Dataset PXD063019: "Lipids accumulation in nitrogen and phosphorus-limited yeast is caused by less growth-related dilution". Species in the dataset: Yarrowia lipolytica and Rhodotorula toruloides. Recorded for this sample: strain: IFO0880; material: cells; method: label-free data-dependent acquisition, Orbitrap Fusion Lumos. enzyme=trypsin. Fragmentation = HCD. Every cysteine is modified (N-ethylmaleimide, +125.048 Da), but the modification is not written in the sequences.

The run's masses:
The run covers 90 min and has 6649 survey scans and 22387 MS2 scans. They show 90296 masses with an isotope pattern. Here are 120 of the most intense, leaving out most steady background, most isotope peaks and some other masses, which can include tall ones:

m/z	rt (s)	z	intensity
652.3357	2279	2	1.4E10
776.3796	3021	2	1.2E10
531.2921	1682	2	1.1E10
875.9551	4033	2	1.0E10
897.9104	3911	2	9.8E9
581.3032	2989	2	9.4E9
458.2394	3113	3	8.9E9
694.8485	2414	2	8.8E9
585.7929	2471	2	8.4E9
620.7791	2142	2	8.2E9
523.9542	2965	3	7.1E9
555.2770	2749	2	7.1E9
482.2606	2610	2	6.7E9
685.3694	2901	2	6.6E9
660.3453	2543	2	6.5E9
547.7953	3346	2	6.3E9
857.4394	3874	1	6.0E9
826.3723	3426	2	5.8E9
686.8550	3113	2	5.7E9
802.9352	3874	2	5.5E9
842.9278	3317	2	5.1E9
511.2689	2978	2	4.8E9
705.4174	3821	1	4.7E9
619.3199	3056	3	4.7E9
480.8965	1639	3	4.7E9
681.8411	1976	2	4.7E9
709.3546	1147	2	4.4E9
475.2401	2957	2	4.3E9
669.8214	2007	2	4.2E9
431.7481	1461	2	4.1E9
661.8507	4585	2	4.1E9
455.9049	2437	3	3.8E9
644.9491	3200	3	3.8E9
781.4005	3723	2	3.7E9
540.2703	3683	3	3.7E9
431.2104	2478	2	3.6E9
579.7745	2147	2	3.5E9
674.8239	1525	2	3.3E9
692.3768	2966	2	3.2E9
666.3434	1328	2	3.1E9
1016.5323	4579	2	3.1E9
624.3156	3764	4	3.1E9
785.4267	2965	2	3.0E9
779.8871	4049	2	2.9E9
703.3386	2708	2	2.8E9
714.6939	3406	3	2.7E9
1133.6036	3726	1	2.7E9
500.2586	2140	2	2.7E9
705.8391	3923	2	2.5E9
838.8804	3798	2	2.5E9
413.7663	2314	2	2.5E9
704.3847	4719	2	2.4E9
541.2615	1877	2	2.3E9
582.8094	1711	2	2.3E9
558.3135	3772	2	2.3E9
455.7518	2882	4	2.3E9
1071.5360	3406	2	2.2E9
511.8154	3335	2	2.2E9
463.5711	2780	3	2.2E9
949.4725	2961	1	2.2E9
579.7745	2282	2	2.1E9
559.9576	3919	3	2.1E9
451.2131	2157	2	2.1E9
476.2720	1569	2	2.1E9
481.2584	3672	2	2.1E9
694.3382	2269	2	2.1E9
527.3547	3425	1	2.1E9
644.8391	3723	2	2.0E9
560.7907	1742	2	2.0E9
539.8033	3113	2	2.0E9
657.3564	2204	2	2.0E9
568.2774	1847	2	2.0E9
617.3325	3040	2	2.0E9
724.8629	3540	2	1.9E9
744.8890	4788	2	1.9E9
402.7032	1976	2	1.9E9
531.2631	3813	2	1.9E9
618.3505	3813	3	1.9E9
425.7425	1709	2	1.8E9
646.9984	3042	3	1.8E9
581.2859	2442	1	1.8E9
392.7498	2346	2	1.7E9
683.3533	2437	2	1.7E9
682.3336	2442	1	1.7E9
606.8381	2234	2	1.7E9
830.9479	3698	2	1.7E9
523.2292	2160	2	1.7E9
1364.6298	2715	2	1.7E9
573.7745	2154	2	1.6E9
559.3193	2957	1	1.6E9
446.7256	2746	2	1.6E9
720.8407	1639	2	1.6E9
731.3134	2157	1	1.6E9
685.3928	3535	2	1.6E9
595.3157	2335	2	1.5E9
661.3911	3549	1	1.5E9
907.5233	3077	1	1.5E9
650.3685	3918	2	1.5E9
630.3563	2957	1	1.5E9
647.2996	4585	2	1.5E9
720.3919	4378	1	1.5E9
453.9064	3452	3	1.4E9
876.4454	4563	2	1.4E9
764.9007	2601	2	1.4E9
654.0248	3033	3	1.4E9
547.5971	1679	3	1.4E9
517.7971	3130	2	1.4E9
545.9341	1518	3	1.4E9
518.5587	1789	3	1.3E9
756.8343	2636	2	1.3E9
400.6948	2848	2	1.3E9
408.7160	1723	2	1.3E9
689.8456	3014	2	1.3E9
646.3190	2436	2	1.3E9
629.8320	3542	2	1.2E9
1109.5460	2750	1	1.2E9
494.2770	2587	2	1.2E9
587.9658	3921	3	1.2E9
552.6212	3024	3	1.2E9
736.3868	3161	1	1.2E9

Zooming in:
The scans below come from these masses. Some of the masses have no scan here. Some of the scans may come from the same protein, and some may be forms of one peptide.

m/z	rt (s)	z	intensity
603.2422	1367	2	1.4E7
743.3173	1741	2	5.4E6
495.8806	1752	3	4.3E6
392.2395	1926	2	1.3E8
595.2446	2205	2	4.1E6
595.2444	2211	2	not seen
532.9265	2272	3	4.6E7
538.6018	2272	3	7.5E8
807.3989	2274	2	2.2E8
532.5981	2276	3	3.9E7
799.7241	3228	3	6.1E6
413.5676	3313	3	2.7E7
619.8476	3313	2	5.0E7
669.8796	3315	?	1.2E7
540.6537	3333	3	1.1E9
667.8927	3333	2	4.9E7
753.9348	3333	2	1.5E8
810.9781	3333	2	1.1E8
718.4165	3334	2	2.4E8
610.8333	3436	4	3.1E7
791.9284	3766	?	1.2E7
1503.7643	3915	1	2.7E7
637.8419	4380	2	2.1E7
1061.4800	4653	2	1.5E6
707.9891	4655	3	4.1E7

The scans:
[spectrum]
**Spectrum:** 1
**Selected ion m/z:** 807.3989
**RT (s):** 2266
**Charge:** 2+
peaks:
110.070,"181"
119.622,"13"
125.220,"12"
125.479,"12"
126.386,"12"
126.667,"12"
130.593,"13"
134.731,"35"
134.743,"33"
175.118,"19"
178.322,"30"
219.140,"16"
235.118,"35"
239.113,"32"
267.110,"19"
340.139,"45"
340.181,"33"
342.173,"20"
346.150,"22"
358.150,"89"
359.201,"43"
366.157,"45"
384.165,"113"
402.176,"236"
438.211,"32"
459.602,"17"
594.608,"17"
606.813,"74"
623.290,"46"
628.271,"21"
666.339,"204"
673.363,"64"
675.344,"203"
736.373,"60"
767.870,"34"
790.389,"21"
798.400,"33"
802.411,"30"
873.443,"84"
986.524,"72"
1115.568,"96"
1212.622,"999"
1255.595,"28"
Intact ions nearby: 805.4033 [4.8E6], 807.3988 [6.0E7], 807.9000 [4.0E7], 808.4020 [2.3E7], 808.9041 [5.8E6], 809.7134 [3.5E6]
Peak annotations: 175.118 (y1) | 359.201 (y3) | 673.363 (y6) | 802.411 (y7) | 873.443 (y8) | 986.524 (y9) | 1115.568 (y10) | 1212.622 (y11) | 606.813 (y11^2+) | 675.344 (y12^2+) | 402.176 (b3) | 628.271 (b5) | 1255.595 (b11) | 342.173 (y3-NH3) | 666.339 (y12-H2O^2+) | 384.165 (b3-H2O) | 798.400 (parent-H2O^2+) | 235.118 (internal HP) | 239.113 (internal TH) | 110.070 (imm H)
Putative peptide: YTHPELAESNLPSR
Certainty: 99%
From: Acetolactate synthase (FGENESH: predicted gene_7.528, A0A0K3CI38)

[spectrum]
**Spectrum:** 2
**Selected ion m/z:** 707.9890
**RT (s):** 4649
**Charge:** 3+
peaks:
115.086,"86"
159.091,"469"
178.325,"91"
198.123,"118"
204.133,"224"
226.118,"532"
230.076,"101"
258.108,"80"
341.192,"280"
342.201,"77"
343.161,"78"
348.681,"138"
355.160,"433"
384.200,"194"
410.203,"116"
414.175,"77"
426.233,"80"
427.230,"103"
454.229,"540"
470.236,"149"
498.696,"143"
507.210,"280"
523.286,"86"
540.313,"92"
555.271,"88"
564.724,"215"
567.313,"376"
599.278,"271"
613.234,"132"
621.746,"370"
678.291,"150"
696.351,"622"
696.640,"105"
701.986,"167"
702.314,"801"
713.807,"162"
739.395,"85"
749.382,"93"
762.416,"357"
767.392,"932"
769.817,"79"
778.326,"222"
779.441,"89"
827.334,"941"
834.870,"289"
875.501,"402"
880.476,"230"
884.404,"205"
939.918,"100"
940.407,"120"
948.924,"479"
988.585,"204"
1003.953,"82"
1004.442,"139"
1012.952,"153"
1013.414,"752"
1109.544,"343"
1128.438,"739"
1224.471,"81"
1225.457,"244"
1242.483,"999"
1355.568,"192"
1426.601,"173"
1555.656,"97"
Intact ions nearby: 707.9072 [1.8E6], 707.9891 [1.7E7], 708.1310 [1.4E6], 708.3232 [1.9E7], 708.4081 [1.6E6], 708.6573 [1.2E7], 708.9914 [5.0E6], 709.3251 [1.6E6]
Peak annotations: 204.133 (y2) | 341.192 (y3) | 470.236 (y4) | 599.278 (y5) | 827.334 (y6) | 414.175 (y6^2+) | 1013.414 (y7) | 507.210 (y7^2+) | 1128.438 (y8) | 564.724 (y8^2+) | 1242.483 (y9) | 621.746 (y9^2+) | 1355.568 (y10) | 678.291 (y10^2+) | 1426.601 (y11) | 713.807 (y11^2+) | 1555.656 (y12) | 778.326 (y12^2+) | 834.870 (y13^2+) | 884.404 (y14^2+) | 948.924 (y15^2+) | 1012.952 (y16^2+) | 226.118 (b2) | 355.160 (b3) | 454.229 (b4) | 567.313 (b5) | 696.351 (b6) | 767.392 (b7) | 880.476 (b8) | 1109.544 (b10) | 498.696 (y7-NH3^2+) | 1224.471 (y9-H2O) | 1225.457 (y9-NH3) | 613.234 (y9-NH3^2+) | 769.817 (y12-NH3^2+) | 939.918 (y15-H2O^2+) | 940.407 (y15-NH3^2+) | 1003.953 (y16-H2O^2+) | 1004.442 (y16-NH3^2+) | 749.382 (b7-H2O) | 198.123 (a2) | 426.233 (a4) | 739.395 (a7) | 701.986 (parent-H2O^3+) | 702.314 (parent-NH3^3+) | 230.076 (internal ND) | 258.108 (internal QE) | 342.201 (internal EVI) | 343.161 (internal LND) | 159.091 (imm W)
Putative peptide: PQEVIEALNDWCEEHGK
Certainty: 99%
From: Acetolactate synthase (FGENESH: predicted gene_7.528, A0A0K3CI38)

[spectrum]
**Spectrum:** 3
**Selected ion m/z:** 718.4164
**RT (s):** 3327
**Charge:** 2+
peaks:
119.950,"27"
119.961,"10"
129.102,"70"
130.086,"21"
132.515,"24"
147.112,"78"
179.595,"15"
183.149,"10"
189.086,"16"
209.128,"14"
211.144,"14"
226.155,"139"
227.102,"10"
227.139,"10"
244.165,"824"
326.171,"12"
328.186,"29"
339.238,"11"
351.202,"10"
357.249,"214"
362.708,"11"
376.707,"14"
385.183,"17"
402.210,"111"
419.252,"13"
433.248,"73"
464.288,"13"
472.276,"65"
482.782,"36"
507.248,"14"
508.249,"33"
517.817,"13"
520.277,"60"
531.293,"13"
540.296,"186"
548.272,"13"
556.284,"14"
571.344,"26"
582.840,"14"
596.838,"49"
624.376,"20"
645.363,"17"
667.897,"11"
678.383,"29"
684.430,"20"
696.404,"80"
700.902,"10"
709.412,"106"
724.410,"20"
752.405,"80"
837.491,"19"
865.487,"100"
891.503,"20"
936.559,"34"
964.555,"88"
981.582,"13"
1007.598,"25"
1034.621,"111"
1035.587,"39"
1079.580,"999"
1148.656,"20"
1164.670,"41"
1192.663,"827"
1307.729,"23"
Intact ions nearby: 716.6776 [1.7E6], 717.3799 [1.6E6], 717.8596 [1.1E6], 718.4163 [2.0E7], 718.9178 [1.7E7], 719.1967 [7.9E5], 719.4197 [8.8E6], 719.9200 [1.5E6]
Peak annotations: 147.112 (y1) | 244.165 (y2) | 357.249 (y3) | 472.276 (y4) | 571.344 (y5) | 684.430 (y6) | 1034.621 (y10) | 517.817 (y10^2+) | 624.376 (y12^2+) | 667.897 (y13^2+) | 189.086 (b2) | 402.210 (b4) | 556.284 (b6) | 752.405 (b8) | 376.707 (b8^2+) | 865.487 (b9) | 433.248 (b9^2+) | 964.555 (b10) | 482.782 (b10^2+) | 1079.580 (b11) | 540.296 (b11^2+) | 1192.663 (b12) | 596.838 (b12^2+) | 645.363 (b13^2+) | 129.102 (y1-H2O) | 130.086 (y1-NH3) | 226.155 (y2-H2O) | 227.139 (y2-NH3) | 339.238 (y3-H2O) | 385.183 (b4-NH3) | 531.293 (b11-H2O^2+) | 724.410 (a8) | 837.491 (a9) | 936.559 (a10) | 1164.670 (a12) | 709.412 (parent-H2O^2+) | 183.149 (internal LP-CO) | 211.144 (internal LP) | 326.171 (internal DLP) | 328.186 (internal LVD) | 351.202 (internal PGPV) | 464.288 (internal PGPVL)
Putative peptide: TSGRPGPVLVDLPK
Certainty: 99%
From: Acetolactate synthase (FGENESH: predicted gene_7.528, A0A0K3CI38)

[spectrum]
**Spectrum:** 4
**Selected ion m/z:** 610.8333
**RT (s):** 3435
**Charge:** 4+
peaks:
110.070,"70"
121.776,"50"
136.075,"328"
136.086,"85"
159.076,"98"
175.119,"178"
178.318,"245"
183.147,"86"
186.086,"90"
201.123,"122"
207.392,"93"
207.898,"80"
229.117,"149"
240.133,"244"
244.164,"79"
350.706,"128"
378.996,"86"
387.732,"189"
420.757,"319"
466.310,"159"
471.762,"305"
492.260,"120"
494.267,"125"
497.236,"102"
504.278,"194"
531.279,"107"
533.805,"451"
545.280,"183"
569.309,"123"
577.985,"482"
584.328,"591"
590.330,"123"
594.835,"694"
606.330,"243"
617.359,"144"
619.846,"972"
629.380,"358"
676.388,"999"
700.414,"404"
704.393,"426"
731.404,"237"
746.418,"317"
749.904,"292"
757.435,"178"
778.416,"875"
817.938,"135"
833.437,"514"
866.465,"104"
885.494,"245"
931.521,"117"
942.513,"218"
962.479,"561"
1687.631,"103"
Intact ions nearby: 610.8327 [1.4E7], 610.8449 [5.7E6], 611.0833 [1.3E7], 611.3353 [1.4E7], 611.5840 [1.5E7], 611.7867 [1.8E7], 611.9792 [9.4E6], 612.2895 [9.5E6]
Peak annotations: 175.119 (y1) | 420.757 (y7^2+) | 533.805 (y9^2+) | 584.328 (y10^2+) | 619.846 (y11^2+) | 676.388 (y12^2+) | 749.904 (y13^2+) | 778.416 (y14^2+) | 466.310 (b4) | 629.380 (b5) | 700.414 (b6) | 350.706 (b6^2+) | 757.435 (b7) | 885.494 (b8) | 942.513 (b9) | 471.762 (b9^2+) | 545.280 (b10^2+) | 746.418 (y14-CH4SO^2+) | 833.437 (y15-H2O^2+) | 594.835 (parent-CH4SO^4+) | 606.330 (parent-H2O^4+) | 186.086 (internal GQ) | 136.075 (imm Y)
Putative peptide: RPVIYAGQGM(ox)LATPEGPELLRR
Certainty: 99%
From: Acetolactate synthase (FGENESH: predicted gene_7.528, A0A0K3CI38)

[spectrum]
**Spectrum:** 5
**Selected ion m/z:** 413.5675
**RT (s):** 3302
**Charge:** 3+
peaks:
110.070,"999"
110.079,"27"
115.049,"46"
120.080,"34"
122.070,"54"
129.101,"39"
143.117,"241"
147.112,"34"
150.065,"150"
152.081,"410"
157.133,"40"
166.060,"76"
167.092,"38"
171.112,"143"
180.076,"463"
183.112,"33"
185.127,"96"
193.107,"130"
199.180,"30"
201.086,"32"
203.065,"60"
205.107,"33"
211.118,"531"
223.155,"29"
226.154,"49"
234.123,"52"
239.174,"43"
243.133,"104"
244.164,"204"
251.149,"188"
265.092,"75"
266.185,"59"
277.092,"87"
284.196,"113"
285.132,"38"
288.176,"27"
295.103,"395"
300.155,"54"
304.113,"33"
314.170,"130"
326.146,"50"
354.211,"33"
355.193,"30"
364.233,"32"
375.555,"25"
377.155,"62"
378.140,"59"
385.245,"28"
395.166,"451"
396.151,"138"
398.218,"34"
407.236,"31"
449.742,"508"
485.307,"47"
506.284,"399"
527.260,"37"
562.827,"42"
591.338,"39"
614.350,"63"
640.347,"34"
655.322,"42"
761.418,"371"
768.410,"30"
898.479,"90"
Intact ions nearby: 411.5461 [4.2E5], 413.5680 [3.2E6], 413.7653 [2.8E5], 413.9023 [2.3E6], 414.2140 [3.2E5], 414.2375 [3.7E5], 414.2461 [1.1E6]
Peak annotations: 147.112 (y1) | 244.164 (y2) | 485.307 (y4) | 614.350 (y5) | 761.418 (y6) | 898.479 (y7) | 449.742 (y7^2+) | 506.284 (y8^2+) | 562.827 (y9^2+) | 375.555 (y9^3+) | 591.338 (y10^2+) | 115.049 (b2) | 129.101 (y1-H2O) | 226.154 (y2-H2O) | 354.211 (y3-H2O) | 355.193 (y3-NH3) | 284.196 (internal GII) | 364.233 (internal IIH) | 398.218 (internal IHF) | 527.260 (internal IHFE) | 110.070 (imm H) | 120.080 (imm F)
Putative peptide: GGIIHFEIQPK
Certainty: 99%
From: Acetolactate synthase (FGENESH: predicted gene_7.528, A0A0K3CI38)

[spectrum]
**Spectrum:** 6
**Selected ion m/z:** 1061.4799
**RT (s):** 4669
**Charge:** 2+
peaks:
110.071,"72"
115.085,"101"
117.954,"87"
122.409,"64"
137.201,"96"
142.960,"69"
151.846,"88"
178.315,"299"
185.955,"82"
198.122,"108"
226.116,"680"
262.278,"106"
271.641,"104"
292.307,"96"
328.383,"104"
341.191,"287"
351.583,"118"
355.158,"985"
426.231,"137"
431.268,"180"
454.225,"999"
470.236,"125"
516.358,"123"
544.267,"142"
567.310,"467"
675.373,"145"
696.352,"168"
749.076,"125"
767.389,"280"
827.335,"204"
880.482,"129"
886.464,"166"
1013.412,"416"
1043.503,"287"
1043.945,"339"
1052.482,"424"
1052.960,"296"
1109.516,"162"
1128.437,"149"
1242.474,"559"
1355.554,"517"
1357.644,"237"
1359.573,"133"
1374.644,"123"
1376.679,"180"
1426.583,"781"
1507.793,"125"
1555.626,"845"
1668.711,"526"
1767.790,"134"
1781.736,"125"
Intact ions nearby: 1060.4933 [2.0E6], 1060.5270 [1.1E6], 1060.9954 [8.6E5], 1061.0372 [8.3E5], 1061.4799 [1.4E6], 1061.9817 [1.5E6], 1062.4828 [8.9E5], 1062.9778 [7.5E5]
The same neutral mass as scan 2, in a different charge state and at about the same time. The peaks in common include scan 2's y4, y6, y7, y8, y9, y10, y11 and y12.
Peak annotations: 341.191 (y3) | 470.236 (y4) | 827.335 (y6) | 1013.412 (y7) | 1128.437 (y8) | 1242.474 (y9) | 1355.554 (y10) | 1426.583 (y11) | 1555.626 (y12) | 1668.711 (y13) | 1767.790 (y14) | 226.116 (b2) | 355.158 (b3) | 454.225 (b4) | 567.310 (b5) | 696.352 (b6) | 767.389 (b7) | 880.482 (b8) | 1781.736 (b14) | 198.122 (a2) | 426.231 (a4) | 1052.482 (parent-H2O^2+) | 1052.960 (parent-NH3^2+) | 110.071 (imm H)
Putative peptide: PQEVIEALNDWCEEHGK
Certainty: 99%
From: Acetolactate synthase (FGENESH: predicted gene_7.528, A0A0K3CI38)

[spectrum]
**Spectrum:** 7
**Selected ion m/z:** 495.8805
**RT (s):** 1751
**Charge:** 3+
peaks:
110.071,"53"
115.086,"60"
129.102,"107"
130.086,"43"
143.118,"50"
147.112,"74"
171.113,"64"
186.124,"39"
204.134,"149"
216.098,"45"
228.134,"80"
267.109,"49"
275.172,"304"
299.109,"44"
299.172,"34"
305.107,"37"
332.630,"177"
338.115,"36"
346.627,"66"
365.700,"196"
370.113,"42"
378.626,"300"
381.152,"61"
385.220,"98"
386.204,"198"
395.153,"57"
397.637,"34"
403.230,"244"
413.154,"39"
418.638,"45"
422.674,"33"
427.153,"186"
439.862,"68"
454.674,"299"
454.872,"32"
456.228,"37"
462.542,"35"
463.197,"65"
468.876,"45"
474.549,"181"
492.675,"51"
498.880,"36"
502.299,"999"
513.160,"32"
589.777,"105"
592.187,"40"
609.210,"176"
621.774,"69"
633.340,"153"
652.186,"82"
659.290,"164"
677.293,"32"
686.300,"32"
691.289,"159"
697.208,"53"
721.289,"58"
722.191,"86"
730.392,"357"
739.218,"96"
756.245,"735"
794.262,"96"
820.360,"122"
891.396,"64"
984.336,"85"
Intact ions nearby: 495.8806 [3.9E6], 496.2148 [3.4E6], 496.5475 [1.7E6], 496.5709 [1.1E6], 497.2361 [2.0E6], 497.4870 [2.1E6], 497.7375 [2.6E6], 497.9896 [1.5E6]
Peak annotations: 147.112 (y1) | 204.134 (y2) | 275.172 (y3) | 403.230 (y4) | 502.299 (y5) | 633.340 (y6) | 730.392 (y7) | 365.700 (y7^2+) | 621.774 (y10^2+) | 686.300 (y11^2+) | 381.152 (b3) | 609.210 (b4) | 305.107 (b4^2+) | 756.245 (b5) | 378.626 (b5^2+) | 427.153 (b6^2+) | 984.336 (b7) | 492.675 (b7^2+) | 129.102 (y1-H2O) | 130.086 (y1-NH3) | 186.124 (y2-H2O) | 385.220 (y4-H2O) | 386.204 (y4-NH3) | 589.777 (y10-CH4SO^2+) | 677.293 (y11-H2O^2+) | 592.187 (b4-NH3) | 739.218 (b5-NH3) | 370.113 (b5-NH3^2+) | 418.638 (b6-NH3^2+) | 216.098 (a2) | 474.549 (parent-CH4SO^3+) | 228.134 (internal VQ) | 267.109 (internal EH) | 299.172 (internal VQA) | 456.228 (internal PMVQ) | 513.160 (internal HCM(ox)) | 110.071 (imm H)
Putative peptide: NEHCM(ox)PMVQAGK
Certainty: 99%
From: Acetolactate synthase (FGENESH: predicted gene_7.528, A0A0K3CI38)

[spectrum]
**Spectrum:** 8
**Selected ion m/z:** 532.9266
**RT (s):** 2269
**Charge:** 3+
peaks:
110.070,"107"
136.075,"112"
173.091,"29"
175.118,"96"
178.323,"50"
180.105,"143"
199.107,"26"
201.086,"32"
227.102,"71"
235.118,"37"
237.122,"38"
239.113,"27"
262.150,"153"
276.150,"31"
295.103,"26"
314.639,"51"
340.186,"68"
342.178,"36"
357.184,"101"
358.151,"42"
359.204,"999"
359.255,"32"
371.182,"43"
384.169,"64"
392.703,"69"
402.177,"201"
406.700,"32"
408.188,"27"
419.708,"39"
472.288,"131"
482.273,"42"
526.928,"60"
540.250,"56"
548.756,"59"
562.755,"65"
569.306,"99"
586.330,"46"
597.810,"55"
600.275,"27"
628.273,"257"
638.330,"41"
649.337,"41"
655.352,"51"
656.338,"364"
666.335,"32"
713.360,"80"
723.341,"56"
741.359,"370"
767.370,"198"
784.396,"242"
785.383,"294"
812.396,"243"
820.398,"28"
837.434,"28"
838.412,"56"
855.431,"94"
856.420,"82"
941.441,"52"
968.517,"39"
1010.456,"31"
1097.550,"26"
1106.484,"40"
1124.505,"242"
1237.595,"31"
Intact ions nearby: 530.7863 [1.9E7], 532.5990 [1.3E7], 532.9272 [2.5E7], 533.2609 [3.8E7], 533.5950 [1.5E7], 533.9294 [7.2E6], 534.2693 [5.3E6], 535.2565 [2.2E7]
Relative to scan 1, this peptide measures about 17.03 Da lighter. The peaks in common include scan 1's b3, b5, y1 and y3. Shifted by that mass: scan 1's y6 to 656.338, y7 to 785.383, y8 to 856.420.
Peak annotations: 175.118 (y1) | 262.150 (y2) | 359.204 (y3) | 180.105 (y3^2+) | 472.288 (y4) | 569.306 (y5) | 656.338 (y6) | 785.383 (y7) | 856.420 (y8) | 402.177 (b3) | 628.273 (b5) | 314.639 (b5^2+) | 741.359 (b6) | 371.182 (b6^2+) | 812.396 (b7) | 406.700 (b7^2+) | 941.441 (b8) | 342.178 (y3-NH3) | 276.150 (y5-H2O^2+) | 638.330 (y6-H2O) | 767.370 (y7-H2O) | 838.412 (y8-H2O) | 419.708 (y8-H2O^2+) | 384.169 (b3-H2O) | 723.341 (b6-H2O) | 1010.456 (b9-H2O) | 237.122 (a2) | 600.275 (a5) | 713.360 (a6) | 784.396 (a7) | 526.928 (parent-H2O^3+) | 173.091 (internal AE-CO) | 199.107 (internal PE-CO) | 201.086 (internal AE) | 227.102 (internal PE) | 235.118 (internal HP) | 239.113 (internal TH) | 340.186 (internal PEL) | 110.070 (imm H) | 136.075 (imm Y)
Putative peptide: YTHPELAESN(-nh3)LPSR
Certainty: 70%
From: Acetolactate synthase (FGENESH: predicted gene_7.528, A0A0K3CI38), if the peptide is right

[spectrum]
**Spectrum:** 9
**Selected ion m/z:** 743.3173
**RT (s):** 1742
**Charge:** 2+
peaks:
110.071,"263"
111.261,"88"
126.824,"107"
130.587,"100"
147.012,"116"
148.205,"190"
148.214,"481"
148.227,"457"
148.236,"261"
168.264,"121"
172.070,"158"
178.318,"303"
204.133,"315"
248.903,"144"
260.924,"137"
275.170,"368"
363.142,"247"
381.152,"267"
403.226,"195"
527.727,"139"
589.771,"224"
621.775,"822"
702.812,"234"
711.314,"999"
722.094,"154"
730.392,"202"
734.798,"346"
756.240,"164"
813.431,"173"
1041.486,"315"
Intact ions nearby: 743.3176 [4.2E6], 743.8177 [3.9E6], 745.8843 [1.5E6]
Same neutral mass as scan 7, in a different charge state and at about the same time. Recurring here: scan 7's b3, b5, y2, y3, y4, y7 and y10^2+.
Peak annotations: 204.133 (y2) | 275.170 (y3) | 403.226 (y4) | 730.392 (y7) | 621.775 (y10^2+) | 381.152 (b3) | 756.240 (b5) | 1041.486 (y9-CH4SO) | 589.771 (y10-CH4SO^2+) | 363.142 (b3-H2O) | 711.314 (parent-CH4SO^2+) | 734.798 (parent-NH3^2+) | 110.071 (imm H)
Putative peptide: NEHCM(ox)PMVQAGK
Certainty: 99%
From: Acetolactate synthase (FGENESH: predicted gene_7.528, A0A0K3CI38)

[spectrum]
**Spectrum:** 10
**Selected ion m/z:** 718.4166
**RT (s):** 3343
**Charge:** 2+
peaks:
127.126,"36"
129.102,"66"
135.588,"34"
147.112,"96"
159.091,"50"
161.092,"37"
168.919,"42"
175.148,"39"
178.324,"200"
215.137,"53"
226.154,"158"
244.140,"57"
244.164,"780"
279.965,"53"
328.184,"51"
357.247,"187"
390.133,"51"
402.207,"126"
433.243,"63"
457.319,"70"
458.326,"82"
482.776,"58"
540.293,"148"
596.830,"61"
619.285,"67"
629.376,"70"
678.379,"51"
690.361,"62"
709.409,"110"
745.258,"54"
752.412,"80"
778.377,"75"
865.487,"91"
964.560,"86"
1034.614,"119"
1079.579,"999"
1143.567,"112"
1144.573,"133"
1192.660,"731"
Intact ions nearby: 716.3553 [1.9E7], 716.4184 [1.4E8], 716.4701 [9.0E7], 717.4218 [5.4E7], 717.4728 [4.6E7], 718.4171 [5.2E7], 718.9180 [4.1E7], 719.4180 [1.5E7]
Same precursor as scan 3 and at about the same time. The peaks in common include that scan's b11, b11^2+, b12, b12^2+, y1, y2, y3 and y10.
Peak annotations: 147.112 (y1) | 244.164 (y2) | 357.247 (y3) | 1034.614 (y10) | 402.207 (b4) | 752.412 (b8) | 865.487 (b9) | 433.243 (b9^2+) | 964.560 (b10) | 482.776 (b10^2+) | 1079.579 (b11) | 540.293 (b11^2+) | 1192.660 (b12) | 596.830 (b12^2+) | 129.102 (y1-H2O) | 226.154 (y2-H2O) | 161.092 (a2) | 709.409 (parent-H2O^2+) | 328.184 (internal LVD)
Putative peptide: TSGRPGPVLVDLPK
Certainty: 99%
From: Acetolactate synthase (FGENESH: predicted gene_7.528, A0A0K3CI38)

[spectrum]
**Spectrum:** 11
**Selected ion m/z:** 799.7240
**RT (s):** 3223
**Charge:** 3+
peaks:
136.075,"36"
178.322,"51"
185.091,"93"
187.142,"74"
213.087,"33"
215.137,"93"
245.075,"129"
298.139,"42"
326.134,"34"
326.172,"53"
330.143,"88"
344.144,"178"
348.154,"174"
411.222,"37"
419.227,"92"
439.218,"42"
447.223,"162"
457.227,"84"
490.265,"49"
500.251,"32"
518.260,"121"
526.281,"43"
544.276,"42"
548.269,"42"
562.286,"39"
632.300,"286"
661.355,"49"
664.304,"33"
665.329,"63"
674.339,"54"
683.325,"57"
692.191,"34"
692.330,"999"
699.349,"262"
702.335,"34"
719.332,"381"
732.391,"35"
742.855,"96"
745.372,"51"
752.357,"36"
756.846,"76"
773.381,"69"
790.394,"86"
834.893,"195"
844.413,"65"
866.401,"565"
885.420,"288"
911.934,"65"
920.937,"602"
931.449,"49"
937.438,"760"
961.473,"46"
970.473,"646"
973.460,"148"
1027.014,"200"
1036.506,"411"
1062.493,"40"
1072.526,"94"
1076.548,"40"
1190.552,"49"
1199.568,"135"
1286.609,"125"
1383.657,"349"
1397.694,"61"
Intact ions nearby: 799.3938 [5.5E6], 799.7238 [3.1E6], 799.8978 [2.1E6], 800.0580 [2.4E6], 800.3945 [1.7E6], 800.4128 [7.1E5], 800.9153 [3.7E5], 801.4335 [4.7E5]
Peak annotations: 674.339 (y5) | 745.372 (y6) | 931.449 (y7) | 1062.493 (y8) | 1190.552 (y9) | 664.304 (y10^2+) | 756.846 (y12^2+) | 834.893 (y14^2+) | 885.420 (y15^2+) | 920.937 (y16^2+) | 970.473 (y17^2+) | 1027.014 (y18^2+) | 1076.548 (y19^2+) | 245.075 (b2) | 344.144 (b3) | 457.227 (b4) | 961.473 (b18^2+) | 911.934 (y16-H2O^2+) | 326.134 (b3-H2O) | 439.218 (b4-H2O) | 136.075 (imm Y)
Putative peptide: EDVIVATGVGQHQMWAAQHYR via the M+1 peak
Certainty: 99%
From: Acetolactate synthase (FGENESH: predicted gene_7.528, A0A0K3CI38)

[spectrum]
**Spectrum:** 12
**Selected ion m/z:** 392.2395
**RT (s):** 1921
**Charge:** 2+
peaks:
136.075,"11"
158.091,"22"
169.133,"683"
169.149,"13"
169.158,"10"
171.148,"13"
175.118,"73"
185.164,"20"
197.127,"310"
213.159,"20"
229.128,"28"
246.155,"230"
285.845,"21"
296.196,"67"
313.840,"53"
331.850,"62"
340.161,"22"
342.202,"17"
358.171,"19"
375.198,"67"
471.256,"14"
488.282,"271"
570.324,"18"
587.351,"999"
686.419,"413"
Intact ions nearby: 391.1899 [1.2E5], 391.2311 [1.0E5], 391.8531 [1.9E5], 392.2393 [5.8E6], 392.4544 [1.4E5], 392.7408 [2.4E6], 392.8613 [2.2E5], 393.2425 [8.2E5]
Peak annotations: 175.118 (y1) | 246.155 (y2) | 375.198 (y3) | 488.282 (y4) | 587.351 (y5) | 686.419 (y6) | 197.127 (b2) | 296.196 (b3) | 158.091 (y1-NH3) | 229.128 (y2-NH3) | 358.171 (y3-NH3) | 471.256 (y4-NH3) | 570.324 (y5-NH3) | 169.133 (a2) | 185.164 (internal VL-CO) | 213.159 (internal VL) | 342.202 (internal VLE)
Putative peptide: PVVLEAR
Certainty: 99%
From: Acetolactate synthase (FGENESH: predicted gene_7.528, A0A0K3CI38)

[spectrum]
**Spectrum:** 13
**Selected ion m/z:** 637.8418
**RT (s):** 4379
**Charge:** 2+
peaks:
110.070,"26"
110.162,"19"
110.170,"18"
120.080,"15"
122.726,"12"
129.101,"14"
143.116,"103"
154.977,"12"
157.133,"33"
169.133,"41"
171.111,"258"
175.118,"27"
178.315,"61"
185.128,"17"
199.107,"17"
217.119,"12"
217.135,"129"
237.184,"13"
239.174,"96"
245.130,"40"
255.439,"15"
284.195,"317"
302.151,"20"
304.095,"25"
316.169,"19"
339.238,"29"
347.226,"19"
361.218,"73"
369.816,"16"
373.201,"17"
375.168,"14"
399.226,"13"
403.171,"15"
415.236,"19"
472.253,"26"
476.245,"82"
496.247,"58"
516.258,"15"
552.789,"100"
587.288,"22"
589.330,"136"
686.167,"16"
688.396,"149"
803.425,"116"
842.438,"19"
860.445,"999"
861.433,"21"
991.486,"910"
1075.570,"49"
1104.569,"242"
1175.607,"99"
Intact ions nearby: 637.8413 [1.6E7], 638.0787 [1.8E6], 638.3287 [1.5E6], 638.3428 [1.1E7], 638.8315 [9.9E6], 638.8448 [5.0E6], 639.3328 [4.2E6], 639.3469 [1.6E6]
Peak annotations: 175.118 (y1) | 361.218 (y3) | 476.245 (y4) | 589.330 (y5) | 688.396 (y6) | 803.425 (y7) | 860.445 (y8) | 991.486 (y9) | 496.247 (y9^2+) | 1104.569 (y10) | 552.789 (y10^2+) | 1175.607 (y11) | 171.111 (b2) | 284.195 (b3) | 415.236 (b4) | 472.253 (b5) | 587.288 (b6) | 842.438 (y8-H2O) | 143.116 (a2) | 157.133 (internal AI-CO) | 185.128 (internal AI) | 217.135 (internal IM-CO) | 245.130 (internal IM) | 302.151 (internal IMG) | 304.095 (internal MGD) | 316.169 (internal AIM)
Putative peptide: VAIMGDVLDSVR
Certainty: 99%
From: Acetolactate synthase (FGENESH: predicted gene_7.528, A0A0K3CI38)

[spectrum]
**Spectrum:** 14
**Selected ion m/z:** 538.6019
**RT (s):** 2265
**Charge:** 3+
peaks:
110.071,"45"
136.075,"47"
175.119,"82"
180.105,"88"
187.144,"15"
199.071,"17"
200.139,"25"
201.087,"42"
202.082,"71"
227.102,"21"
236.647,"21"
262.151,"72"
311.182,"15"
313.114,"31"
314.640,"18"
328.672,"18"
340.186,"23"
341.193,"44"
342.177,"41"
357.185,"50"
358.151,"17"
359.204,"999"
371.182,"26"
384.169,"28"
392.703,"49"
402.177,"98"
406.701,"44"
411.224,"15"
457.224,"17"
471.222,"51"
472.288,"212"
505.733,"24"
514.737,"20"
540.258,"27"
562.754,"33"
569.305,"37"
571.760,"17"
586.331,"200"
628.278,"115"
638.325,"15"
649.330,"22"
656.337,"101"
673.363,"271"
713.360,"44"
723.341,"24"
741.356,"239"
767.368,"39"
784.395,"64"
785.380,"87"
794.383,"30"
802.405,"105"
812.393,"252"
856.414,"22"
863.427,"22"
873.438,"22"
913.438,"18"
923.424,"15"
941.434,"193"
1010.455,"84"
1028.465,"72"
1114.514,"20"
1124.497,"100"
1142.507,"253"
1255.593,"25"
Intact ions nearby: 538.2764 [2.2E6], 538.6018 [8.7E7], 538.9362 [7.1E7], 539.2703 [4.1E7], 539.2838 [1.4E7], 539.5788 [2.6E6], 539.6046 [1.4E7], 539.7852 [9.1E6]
The same neutral mass as scan 1, at another charge and at about the same time. Shared peaks include scan 1's b3, b5, b11, y1, y3, y6, y7 and y8.
Peak annotations: 175.119 (y1) | 262.151 (y2) | 359.204 (y3) | 180.105 (y3^2+) | 472.288 (y4) | 236.647 (y4^2+) | 586.331 (y5) | 673.363 (y6) | 802.405 (y7) | 873.438 (y8) | 402.177 (b3) | 628.278 (b5) | 314.640 (b5^2+) | 741.356 (b6) | 371.182 (b6^2+) | 812.393 (b7) | 406.701 (b7^2+) | 941.434 (b8) | 471.222 (b8^2+) | 1028.465 (b9) | 514.737 (b9^2+) | 1142.507 (b10) | 571.760 (b10^2+) | 1255.593 (b11) | 341.193 (y3-H2O) | 342.177 (y3-NH3) | 569.305 (y5-NH3) | 656.337 (y6-NH3) | 328.672 (y6-NH3^2+) | 784.395 (y7-H2O) | 785.380 (y7-NH3) | 392.703 (y7-H2O^2+) | 856.414 (y8-NH3) | 384.169 (b3-H2O) | 723.341 (b6-H2O) | 794.383 (b7-H2O) | 923.424 (b8-H2O) | 1010.455 (b9-H2O) | 505.733 (b9-H2O^2+) | 1124.497 (b10-H2O) | 562.754 (b10-H2O^2+) | 713.360 (a6) | 913.438 (a8) | 1114.514 (a10) | 201.087 (internal AE) | 202.082 (internal SN) | 227.102 (internal PE) | 340.186 (internal PEL) | 411.224 (internal PELA) | 110.071 (imm H) | 136.075 (imm Y)
Putative peptide: YTHPELAESNLPSR
Certainty: 99%
From: Acetolactate synthase (FGENESH: predicted gene_7.528, A0A0K3CI38)

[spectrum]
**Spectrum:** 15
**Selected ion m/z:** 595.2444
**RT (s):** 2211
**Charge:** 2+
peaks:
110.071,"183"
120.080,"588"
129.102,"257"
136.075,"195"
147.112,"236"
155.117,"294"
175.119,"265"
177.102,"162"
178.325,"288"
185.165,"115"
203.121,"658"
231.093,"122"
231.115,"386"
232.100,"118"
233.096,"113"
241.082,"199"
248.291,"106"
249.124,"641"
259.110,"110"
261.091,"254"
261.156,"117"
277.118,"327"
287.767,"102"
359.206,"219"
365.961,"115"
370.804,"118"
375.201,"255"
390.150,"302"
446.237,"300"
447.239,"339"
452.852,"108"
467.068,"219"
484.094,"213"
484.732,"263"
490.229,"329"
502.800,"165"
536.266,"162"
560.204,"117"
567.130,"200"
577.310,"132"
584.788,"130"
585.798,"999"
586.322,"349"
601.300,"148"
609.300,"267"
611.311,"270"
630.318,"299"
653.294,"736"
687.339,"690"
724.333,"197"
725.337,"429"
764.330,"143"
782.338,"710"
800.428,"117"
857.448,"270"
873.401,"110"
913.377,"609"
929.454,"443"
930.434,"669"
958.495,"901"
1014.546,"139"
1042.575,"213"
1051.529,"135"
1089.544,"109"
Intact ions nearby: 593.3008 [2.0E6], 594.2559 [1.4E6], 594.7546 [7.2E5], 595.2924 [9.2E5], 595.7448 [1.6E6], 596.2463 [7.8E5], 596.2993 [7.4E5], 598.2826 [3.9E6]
Peak annotations: 147.112 (y1) | 261.156 (y2) | 375.201 (y3) | 490.229 (y4) | 653.294 (y5) | 782.338 (y6) | 913.377 (y7) | 277.118 (b2) | 129.102 (y1-H2O) | 764.330 (y6-H2O) | 259.110 (b2-H2O) | 390.150 (b3-H2O) | 249.124 (a2) | 120.080 (imm F) | 136.075 (imm Y)
Putative peptide: EFMEYDNNK
Certainty: 99%
From: Acetolactate synthase (FGENESH: predicted gene_7.528, A0A0K3CI38)

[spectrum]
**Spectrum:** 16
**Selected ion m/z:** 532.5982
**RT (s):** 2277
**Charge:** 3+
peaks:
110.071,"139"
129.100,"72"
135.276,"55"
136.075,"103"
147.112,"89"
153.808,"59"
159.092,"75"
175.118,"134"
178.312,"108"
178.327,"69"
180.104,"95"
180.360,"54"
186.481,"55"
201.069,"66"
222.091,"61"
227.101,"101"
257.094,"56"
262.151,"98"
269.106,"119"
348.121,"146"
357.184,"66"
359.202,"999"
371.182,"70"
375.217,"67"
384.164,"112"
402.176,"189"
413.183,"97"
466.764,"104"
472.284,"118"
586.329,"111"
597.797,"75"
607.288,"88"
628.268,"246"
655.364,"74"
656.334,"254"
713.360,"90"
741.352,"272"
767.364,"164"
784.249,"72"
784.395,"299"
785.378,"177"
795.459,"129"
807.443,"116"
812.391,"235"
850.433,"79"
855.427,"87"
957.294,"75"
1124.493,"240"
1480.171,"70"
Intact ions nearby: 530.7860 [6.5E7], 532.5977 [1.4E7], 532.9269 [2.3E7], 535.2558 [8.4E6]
Relative to scan 1, this peptide measures about 18.01 Da lighter. Shared peaks include scan 1's b3, b5, y1 and y3. Moved by the same mass: that scan's y7 to 784.395, y8 to 855.427.
Peak annotations: 175.118 (y1) | 262.151 (y2) | 359.202 (y3) | 180.104 (y3^2+) | 472.284 (y4) | 586.329 (y5) | 784.395 (y7) | 855.427 (y8) | 402.176 (b3) | 628.268 (b5) | 741.352 (b6) | 371.182 (b6^2+) | 812.391 (b7) | 1124.493 (b10) | 656.334 (y6-NH3) | 767.364 (y7-NH3) | 384.164 (b3-H2O) | 713.360 (a6) | 227.101 (internal PE) | 110.071 (imm H) | 136.075 (imm Y)
Putative peptide: YTHPELAE(-h2o)SNLPSR
Certainty: 70%
Also possible: YTHPELAES(-h2o)NLPSR (confidence 15%)
From: Acetolactate synthase (FGENESH: predicted gene_7.528, A0A0K3CI38)

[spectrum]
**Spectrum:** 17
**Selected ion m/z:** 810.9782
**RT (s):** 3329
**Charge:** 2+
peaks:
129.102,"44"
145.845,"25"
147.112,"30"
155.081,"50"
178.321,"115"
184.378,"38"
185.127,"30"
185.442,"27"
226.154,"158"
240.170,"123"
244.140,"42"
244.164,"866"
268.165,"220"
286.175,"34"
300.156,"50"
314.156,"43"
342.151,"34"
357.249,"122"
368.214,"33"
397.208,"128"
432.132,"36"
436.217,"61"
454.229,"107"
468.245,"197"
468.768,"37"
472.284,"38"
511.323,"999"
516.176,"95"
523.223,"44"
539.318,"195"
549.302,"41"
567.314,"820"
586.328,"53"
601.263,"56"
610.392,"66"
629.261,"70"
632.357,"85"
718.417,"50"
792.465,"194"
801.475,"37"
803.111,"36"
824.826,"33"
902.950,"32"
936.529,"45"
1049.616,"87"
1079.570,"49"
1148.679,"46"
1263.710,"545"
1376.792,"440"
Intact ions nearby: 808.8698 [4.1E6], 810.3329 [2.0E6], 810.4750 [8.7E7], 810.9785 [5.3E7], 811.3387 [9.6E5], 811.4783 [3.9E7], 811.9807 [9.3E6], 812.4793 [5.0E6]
Peak annotations: 147.112 (y1) | 244.164 (y2) | 357.249 (y3) | 472.284 (y4) | 718.417 (y14^2+) | 185.127 (b2) | 286.175 (b3) | 586.328 (b6) | 936.529 (b10) | 468.768 (b10^2+) | 1049.616 (b11) | 1148.679 (b12) | 1263.710 (b13) | 632.357 (b13^2+) | 1376.792 (b14) | 129.102 (y1-H2O) | 226.154 (y2-H2O) | 268.165 (b3-H2O) | 801.475 (parent-H2O^2+) | 155.081 (internal PG)
Putative peptide: IATSGRPGPVLVDLPK via the M+1 peak
Certainty: 99%
From: Acetolactate synthase (FGENESH: predicted gene_7.528, A0A0K3CI38)

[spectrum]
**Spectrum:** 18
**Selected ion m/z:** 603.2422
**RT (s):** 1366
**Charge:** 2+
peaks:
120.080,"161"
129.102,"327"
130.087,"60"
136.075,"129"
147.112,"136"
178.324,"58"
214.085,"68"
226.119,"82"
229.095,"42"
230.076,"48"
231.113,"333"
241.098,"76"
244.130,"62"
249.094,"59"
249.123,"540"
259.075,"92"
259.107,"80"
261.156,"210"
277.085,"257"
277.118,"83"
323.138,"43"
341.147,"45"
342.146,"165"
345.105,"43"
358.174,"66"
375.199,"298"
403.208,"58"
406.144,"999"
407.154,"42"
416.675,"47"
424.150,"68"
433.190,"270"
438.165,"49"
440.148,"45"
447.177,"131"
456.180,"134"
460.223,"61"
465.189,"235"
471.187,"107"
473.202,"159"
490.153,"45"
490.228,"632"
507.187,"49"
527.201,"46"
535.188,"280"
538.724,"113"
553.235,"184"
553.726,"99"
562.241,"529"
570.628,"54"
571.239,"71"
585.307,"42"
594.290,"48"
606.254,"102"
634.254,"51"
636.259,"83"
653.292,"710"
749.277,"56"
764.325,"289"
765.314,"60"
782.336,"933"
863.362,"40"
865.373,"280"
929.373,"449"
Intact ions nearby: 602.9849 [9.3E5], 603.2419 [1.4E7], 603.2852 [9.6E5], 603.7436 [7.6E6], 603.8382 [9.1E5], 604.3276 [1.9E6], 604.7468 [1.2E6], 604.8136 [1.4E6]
Relative to scan 15, the neutral mass is about 16.00 Da heavier. Shared peaks include scan 15's b2, y1, y2, y3, y4, y5 and y6. Moved by the same mass: scan 15's y7 to 929.373.
Peak annotations: 147.112 (y1) | 261.156 (y2) | 375.199 (y3) | 490.228 (y4) | 653.292 (y5) | 782.336 (y6) | 929.373 (y7) | 465.189 (y7^2+) | 538.724 (y8^2+) | 277.118 (b2) | 424.150 (b3) | 129.102 (y1-H2O) | 130.087 (y1-NH3) | 244.130 (y2-NH3) | 358.174 (y3-NH3) | 473.202 (y4-NH3) | 636.259 (y5-NH3) | 764.325 (y6-H2O) | 765.314 (y6-NH3) | 865.373 (y7-CH4SO) | 433.190 (y7-CH4SO^2+) | 456.180 (y7-H2O^2+) | 259.107 (b2-H2O) | 406.144 (b3-H2O) | 535.188 (b4-H2O) | 249.123 (a2) | 229.095 (internal NN) | 230.076 (internal DN) | 259.075 (internal M(ox)E-H2O) | 277.085 (internal M(ox)E) | 440.148 (internal M(ox)EY) | 507.187 (internal YDNN) | 120.080 (imm F) | 136.075 (imm Y)
Putative peptide: EFM(ox)EYDNNK
Certainty: 99%
From: Acetolactate synthase (FGENESH: predicted gene_7.528, A0A0K3CI38)

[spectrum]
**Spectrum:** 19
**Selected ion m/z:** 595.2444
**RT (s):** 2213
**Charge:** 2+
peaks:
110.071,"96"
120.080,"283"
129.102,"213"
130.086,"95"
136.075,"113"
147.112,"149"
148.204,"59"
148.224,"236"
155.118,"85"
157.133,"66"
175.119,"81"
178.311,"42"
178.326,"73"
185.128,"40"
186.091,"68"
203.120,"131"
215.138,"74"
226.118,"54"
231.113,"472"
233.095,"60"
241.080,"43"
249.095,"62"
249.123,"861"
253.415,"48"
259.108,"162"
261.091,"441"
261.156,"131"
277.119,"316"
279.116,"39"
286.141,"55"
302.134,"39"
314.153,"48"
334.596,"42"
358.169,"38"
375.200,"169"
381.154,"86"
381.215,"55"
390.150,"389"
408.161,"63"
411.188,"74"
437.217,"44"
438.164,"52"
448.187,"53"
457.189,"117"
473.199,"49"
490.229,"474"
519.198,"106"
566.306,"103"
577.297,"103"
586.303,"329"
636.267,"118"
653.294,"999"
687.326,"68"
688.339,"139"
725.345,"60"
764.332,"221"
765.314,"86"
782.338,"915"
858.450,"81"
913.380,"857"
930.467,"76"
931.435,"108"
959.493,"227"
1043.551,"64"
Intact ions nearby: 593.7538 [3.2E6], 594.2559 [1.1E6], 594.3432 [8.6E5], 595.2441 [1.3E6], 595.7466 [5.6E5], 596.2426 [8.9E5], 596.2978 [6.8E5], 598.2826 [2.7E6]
The same precursor as scan 15 and at about the same time. Recurring here: that scan's b2, y1, y2, y3, y4, y5, y6 and y7.
Peak annotations: 147.112 (y1) | 261.156 (y2) | 375.200 (y3) | 490.229 (y4) | 653.294 (y5) | 782.338 (y6) | 913.380 (y7) | 457.189 (y7^2+) | 277.119 (b2) | 408.161 (b3) | 129.102 (y1-H2O) | 130.086 (y1-NH3) | 358.169 (y3-NH3) | 473.199 (y4-NH3) | 636.267 (y5-NH3) | 764.332 (y6-H2O) | 765.314 (y6-NH3) | 448.187 (y7-H2O^2+) | 259.108 (b2-H2O) | 390.150 (b3-H2O) | 519.198 (b4-H2O) | 249.123 (a2) | 233.095 (internal ME-CO) | 261.091 (internal ME) | 279.116 (internal FM) | 120.080 (imm F) | 136.075 (imm Y)
Putative peptide: EFMEYDNNK
Certainty: 99%
From: Acetolactate synthase (FGENESH: predicted gene_7.528, A0A0K3CI38)

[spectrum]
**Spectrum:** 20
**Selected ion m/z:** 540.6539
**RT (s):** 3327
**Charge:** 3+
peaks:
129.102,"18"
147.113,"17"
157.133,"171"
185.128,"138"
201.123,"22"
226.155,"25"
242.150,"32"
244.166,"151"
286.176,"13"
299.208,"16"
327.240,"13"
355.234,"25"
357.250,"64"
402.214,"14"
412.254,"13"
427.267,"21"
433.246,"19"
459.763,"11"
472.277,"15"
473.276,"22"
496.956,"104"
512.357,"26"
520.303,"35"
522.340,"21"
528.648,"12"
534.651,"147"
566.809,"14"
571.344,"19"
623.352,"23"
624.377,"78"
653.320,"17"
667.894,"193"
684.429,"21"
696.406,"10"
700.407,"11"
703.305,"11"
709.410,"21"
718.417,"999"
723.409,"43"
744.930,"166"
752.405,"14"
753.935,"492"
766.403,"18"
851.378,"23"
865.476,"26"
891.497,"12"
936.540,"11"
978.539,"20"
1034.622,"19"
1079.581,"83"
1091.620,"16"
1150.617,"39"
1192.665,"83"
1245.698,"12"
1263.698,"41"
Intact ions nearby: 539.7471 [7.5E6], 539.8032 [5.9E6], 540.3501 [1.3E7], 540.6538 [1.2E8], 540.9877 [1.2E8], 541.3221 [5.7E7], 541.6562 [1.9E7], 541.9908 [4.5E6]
Compared with scan 10, the neutral mass is about 184.12 Da heavier. The two peak together, so the shorter may have broken off the longer in the ion source. The peaks in common include scan 10's y1, y2, y3 and y10. Shifted by that mass: that scan's b11 to 1263.698 (b13 here).
Peak annotations: 147.113 (y1) | 244.166 (y2) | 357.250 (y3) | 472.277 (y4) | 571.344 (y5) | 684.429 (y6) | 1034.622 (y10) | 624.377 (y12^2+) | 667.894 (y13^2+) | 718.417 (y14^2+) | 753.935 (y15^2+) | 185.128 (b2) | 286.176 (b3) | 1263.698 (b13) | 129.102 (y1-H2O) | 226.155 (y2-H2O) | 709.410 (y14-H2O^2+) | 744.930 (y15-H2O^2+) | 459.763 (b10-H2O^2+) | 1245.698 (b13-H2O) | 623.352 (b13-H2O^2+) | 157.133 (a2) | 534.651 (parent-H2O^3+)
Putative peptide: IATSGRPGPVLVDLPK
Certainty: 99%
From: Acetolactate synthase (FGENESH: predicted gene_7.528, A0A0K3CI38)

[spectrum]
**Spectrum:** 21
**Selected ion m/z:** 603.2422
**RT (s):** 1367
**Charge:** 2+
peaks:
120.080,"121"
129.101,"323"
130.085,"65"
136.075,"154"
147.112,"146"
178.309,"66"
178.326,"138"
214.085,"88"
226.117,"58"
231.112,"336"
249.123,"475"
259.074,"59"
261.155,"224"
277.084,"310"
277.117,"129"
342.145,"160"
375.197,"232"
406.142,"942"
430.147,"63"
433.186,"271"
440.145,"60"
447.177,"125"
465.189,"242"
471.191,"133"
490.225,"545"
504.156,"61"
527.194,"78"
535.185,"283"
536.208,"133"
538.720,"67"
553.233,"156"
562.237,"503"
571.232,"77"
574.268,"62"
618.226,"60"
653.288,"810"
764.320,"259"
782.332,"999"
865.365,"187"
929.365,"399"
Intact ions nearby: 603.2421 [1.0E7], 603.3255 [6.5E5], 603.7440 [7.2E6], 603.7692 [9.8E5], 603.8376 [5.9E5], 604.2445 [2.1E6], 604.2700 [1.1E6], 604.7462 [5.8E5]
Same precursor as scan 18 and at about the same time. Recurring here: scan 18's y2, y3, y4, y5, y6, y7, y7^2+ and y8^2+.
Peak annotations: 147.112 (y1) | 261.155 (y2) | 375.197 (y3) | 490.225 (y4) | 653.288 (y5) | 782.332 (y6) | 929.365 (y7) | 465.189 (y7^2+) | 538.720 (y8^2+) | 277.117 (b2) | 129.101 (y1-H2O) | 130.085 (y1-NH3) | 764.320 (y6-H2O) | 865.365 (y7-CH4SO) | 433.186 (y7-CH4SO^2+) | 406.142 (b3-H2O) | 535.185 (b4-H2O) | 249.123 (a2) | 259.074 (internal M(ox)E-H2O) | 277.084 (internal M(ox)E) | 440.145 (internal M(ox)EY) | 120.080 (imm F) | 136.075 (imm Y)
Putative peptide: EFM(ox)EYDNNK
Certainty: 99%
From: Acetolactate synthase (FGENESH: predicted gene_7.528, A0A0K3CI38)

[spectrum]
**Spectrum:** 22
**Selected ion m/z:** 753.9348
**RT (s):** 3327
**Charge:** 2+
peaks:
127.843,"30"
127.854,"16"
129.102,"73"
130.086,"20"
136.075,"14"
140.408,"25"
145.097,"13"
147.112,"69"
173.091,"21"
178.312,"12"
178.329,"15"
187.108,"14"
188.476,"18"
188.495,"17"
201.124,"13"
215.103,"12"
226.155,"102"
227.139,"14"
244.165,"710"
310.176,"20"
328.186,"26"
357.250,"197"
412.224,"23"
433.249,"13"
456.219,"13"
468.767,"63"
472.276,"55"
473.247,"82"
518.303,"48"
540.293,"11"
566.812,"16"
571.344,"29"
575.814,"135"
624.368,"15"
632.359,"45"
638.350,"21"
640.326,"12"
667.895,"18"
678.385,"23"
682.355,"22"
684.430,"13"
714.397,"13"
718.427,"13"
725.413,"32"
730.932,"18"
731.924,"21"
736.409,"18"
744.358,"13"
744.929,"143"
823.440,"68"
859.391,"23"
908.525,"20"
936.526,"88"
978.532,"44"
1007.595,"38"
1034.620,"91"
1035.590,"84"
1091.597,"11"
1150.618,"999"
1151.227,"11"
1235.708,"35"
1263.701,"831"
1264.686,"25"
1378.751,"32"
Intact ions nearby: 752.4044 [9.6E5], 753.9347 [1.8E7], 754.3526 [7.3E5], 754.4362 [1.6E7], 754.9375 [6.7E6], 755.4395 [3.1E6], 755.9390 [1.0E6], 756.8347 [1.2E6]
Against scan 10, this peptide measures about 71.04 Da heavier. The two peak together, so the shorter may have broken off the longer in the ion source. Shared peaks include scan 10's y1, y2, y3 and y10. Moved by the same mass, divided by the ion's charge: scan 10's b4 to 473.247 (b5 here), b8 to 823.440 (b9 here), b9 to 936.526 (b10 here), b9^2+ to 468.767 (b10^2+ here), b10 to 1035.590 (b11 here).
Peak annotations: 147.112 (y1) | 244.165 (y2) | 357.250 (y3) | 472.276 (y4) | 571.344 (y5) | 684.430 (y6) | 1034.620 (y10) | 624.368 (y12^2+) | 667.895 (y13^2+) | 718.427 (y14^2+) | 173.091 (b2) | 473.247 (b5) | 823.440 (b9) | 412.224 (b9^2+) | 936.526 (b10) | 468.767 (b10^2+) | 1035.590 (b11) | 518.303 (b11^2+) | 1150.618 (b12) | 575.814 (b12^2+) | 1263.701 (b13) | 632.359 (b13^2+) | 129.102 (y1-H2O) | 130.086 (y1-NH3) | 226.155 (y2-H2O) | 227.139 (y2-NH3) | 456.219 (b5-NH3) | 566.812 (b12-H2O^2+) | 145.097 (a2) | 908.525 (a10) | 1007.595 (a11) | 1235.708 (a13) | 744.929 (parent-H2O^2+) | 187.108 (internal VD-CO) | 215.103 (internal VD) | 328.186 (internal LVD)
Putative peptide: ATSGRPGPVLVDLPK
Certainty: 99%
From: Acetolactate synthase (FGENESH: predicted gene_7.528, A0A0K3CI38)

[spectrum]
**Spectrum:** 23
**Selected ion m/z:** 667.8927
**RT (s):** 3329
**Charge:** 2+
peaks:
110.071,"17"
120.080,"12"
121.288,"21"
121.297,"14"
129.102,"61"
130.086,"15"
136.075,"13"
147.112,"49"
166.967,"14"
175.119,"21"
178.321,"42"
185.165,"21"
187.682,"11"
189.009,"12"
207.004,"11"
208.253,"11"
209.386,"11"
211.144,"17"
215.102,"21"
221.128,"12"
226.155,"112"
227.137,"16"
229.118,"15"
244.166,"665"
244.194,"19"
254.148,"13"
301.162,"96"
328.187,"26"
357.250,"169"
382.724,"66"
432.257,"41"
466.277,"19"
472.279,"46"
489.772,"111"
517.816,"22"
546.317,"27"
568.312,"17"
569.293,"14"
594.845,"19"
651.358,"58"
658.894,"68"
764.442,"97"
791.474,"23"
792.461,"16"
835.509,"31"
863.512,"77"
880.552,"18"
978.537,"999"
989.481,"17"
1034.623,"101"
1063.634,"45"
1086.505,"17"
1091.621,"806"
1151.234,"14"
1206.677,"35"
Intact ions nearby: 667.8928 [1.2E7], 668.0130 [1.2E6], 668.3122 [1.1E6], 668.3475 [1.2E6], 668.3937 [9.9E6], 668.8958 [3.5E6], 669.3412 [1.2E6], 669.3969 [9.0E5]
Against scan 3, this peptide measures about 101.05 Da lighter. The two peak together, so the shorter may have broken off the longer in the ion source. Recurring here: that scan's y1, y2, y3, y4, y10 and y10^2+. Moved by the same mass, divided by the ion's charge: that scan's b4 to 301.162 (b3 here), b8 to 651.358 (b7 here), b9 to 764.442 (b8 here), b9^2+ to 382.724 (b8^2+ here), b10 to 863.512 (b9 here).
Peak annotations: 147.112 (y1) | 244.166 (y2) | 357.250 (y3) | 472.279 (y4) | 880.552 (y8) | 1034.623 (y10) | 517.816 (y10^2+) | 301.162 (b3) | 651.358 (b7) | 764.442 (b8) | 382.724 (b8^2+) | 863.512 (b9) | 432.257 (b9^2+) | 978.537 (b10) | 489.772 (b10^2+) | 1091.621 (b11) | 546.317 (b11^2+) | 594.845 (b12^2+) | 129.102 (y1-H2O) | 130.086 (y1-NH3) | 226.155 (y2-H2O) | 227.137 (y2-NH3) | 835.509 (a9) | 658.894 (parent-H2O^2+) | 211.144 (internal LP) | 215.102 (internal VD) | 229.118 (internal DL) | 254.148 (internal GPV) | 328.187 (internal LVD)
Putative peptide: SGRPGPVLVDLPK
Certainty: 99%
From: Acetolactate synthase (FGENESH: predicted gene_7.528, A0A0K3CI38)

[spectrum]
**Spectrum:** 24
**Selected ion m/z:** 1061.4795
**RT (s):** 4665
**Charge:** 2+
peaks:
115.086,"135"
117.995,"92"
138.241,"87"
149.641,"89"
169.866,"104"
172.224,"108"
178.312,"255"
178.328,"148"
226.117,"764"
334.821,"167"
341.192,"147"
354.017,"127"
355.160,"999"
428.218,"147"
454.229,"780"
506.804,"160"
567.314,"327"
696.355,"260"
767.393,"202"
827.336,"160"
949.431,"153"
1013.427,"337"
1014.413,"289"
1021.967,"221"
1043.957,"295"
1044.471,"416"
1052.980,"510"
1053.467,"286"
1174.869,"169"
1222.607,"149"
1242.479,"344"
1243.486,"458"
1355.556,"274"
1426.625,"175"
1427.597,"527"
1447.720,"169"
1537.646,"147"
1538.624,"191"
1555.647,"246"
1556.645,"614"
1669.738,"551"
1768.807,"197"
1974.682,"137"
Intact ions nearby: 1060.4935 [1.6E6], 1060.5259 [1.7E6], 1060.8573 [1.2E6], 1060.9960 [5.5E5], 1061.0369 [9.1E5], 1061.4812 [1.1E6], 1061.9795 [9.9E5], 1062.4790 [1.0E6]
Same neutral mass as scan 2, at another charge and at about the same time. The peaks in common include scan 2's b7, y3, y6, y7, y9, y10, y11 and y12.
Peak annotations: 341.192 (y3) | 827.336 (y6) | 1013.427 (y7) | 1242.479 (y9) | 1355.556 (y10) | 1426.625 (y11) | 1555.647 (y12) | 226.117 (b2) | 355.160 (b3) | 454.229 (b4) | 567.314 (b5) | 696.355 (b6) | 767.393 (b7) | 1537.646 (y12-H2O) | 1538.624 (y12-NH3) | 1052.980 (parent-NH3^2+) | 1243.486 (y9 iso1)
Putative peptide: PQEVIEALNDWCEEHGK
Certainty: 99%
From: Acetolactate synthase (FGENESH: predicted gene_7.528, A0A0K3CI38)

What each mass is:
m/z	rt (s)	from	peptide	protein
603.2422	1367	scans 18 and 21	EFM(ox)EYDNNK	Acetolactate synthase (A0A0K3CI38)
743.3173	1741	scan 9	NEHCM(ox)PMVQAGK	Acetolactate synthase (A0A0K3CI38)
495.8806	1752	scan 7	NEHCM(ox)PMVQAGK	Acetolactate synthase (A0A0K3CI38)
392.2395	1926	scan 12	PVVLEAR	Acetolactate synthase (A0A0K3CI38)
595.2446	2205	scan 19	EFMEYDNNK	Acetolactate synthase (A0A0K3CI38)
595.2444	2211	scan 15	EFMEYDNNK	Acetolactate synthase (A0A0K3CI38)
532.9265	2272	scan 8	YTHPELAESN(-nh3)LPSR (uncertain)	Acetolactate synthase (A0A0K3CI38), if the peptide is right
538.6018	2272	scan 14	YTHPELAESNLPSR	Acetolactate synthase (A0A0K3CI38)
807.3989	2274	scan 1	YTHPELAESNLPSR	Acetolactate synthase (A0A0K3CI38)
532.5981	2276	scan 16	YTHPELAE(-h2o)SNLPSR (site uncertain)	Acetolactate synthase (A0A0K3CI38)
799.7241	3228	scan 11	EDVIVATGVGQHQMWAAQHYR via the M+1 peak	Acetolactate synthase (A0A0K3CI38)
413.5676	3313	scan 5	GGIIHFEIQPK	Acetolactate synthase (A0A0K3CI38)
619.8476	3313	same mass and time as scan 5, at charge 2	GGIIHFEIQPK	Acetolactate synthase (A0A0K3CI38)
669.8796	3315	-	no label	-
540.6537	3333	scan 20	IATSGRPGPVLVDLPK	Acetolactate synthase (A0A0K3CI38)
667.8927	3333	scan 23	SGRPGPVLVDLPK	Acetolactate synthase (A0A0K3CI38)
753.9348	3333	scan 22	ATSGRPGPVLVDLPK	Acetolactate synthase (A0A0K3CI38)
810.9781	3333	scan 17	IATSGRPGPVLVDLPK via the M+1 peak	Acetolactate synthase (A0A0K3CI38)
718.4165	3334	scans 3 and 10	TSGRPGPVLVDLPK	Acetolactate synthase (A0A0K3CI38)
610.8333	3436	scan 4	RPVIYAGQGM(ox)LATPEGPELLRR	Acetolactate synthase (A0A0K3CI38)
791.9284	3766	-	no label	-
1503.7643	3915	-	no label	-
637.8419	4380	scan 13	VAIMGDVLDSVR	Acetolactate synthase (A0A0K3CI38)
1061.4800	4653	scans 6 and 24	PQEVIEALNDWCEEHGK	Acetolactate synthase (A0A0K3CI38)
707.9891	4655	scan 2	PQEVIEALNDWCEEHGK	Acetolactate synthase (A0A0K3CI38)

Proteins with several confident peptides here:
- Scans 1, 2, 3, 4, 5, 6, 7, 9, 10, 11, 12, 13, 14, 15, 16, 17, 18, 19, 20, 21, 22, 23 and 24: 13 peptides of Acetolactate synthase (FGENESH: predicted gene_7.528, A0A0K3CI38). These scans cover residues 240-255, 270-283, 317-338, 418-428, 438-449, 493-530, 652-667 and 671-682 of its 702 residues. Scan 8 may belong here too.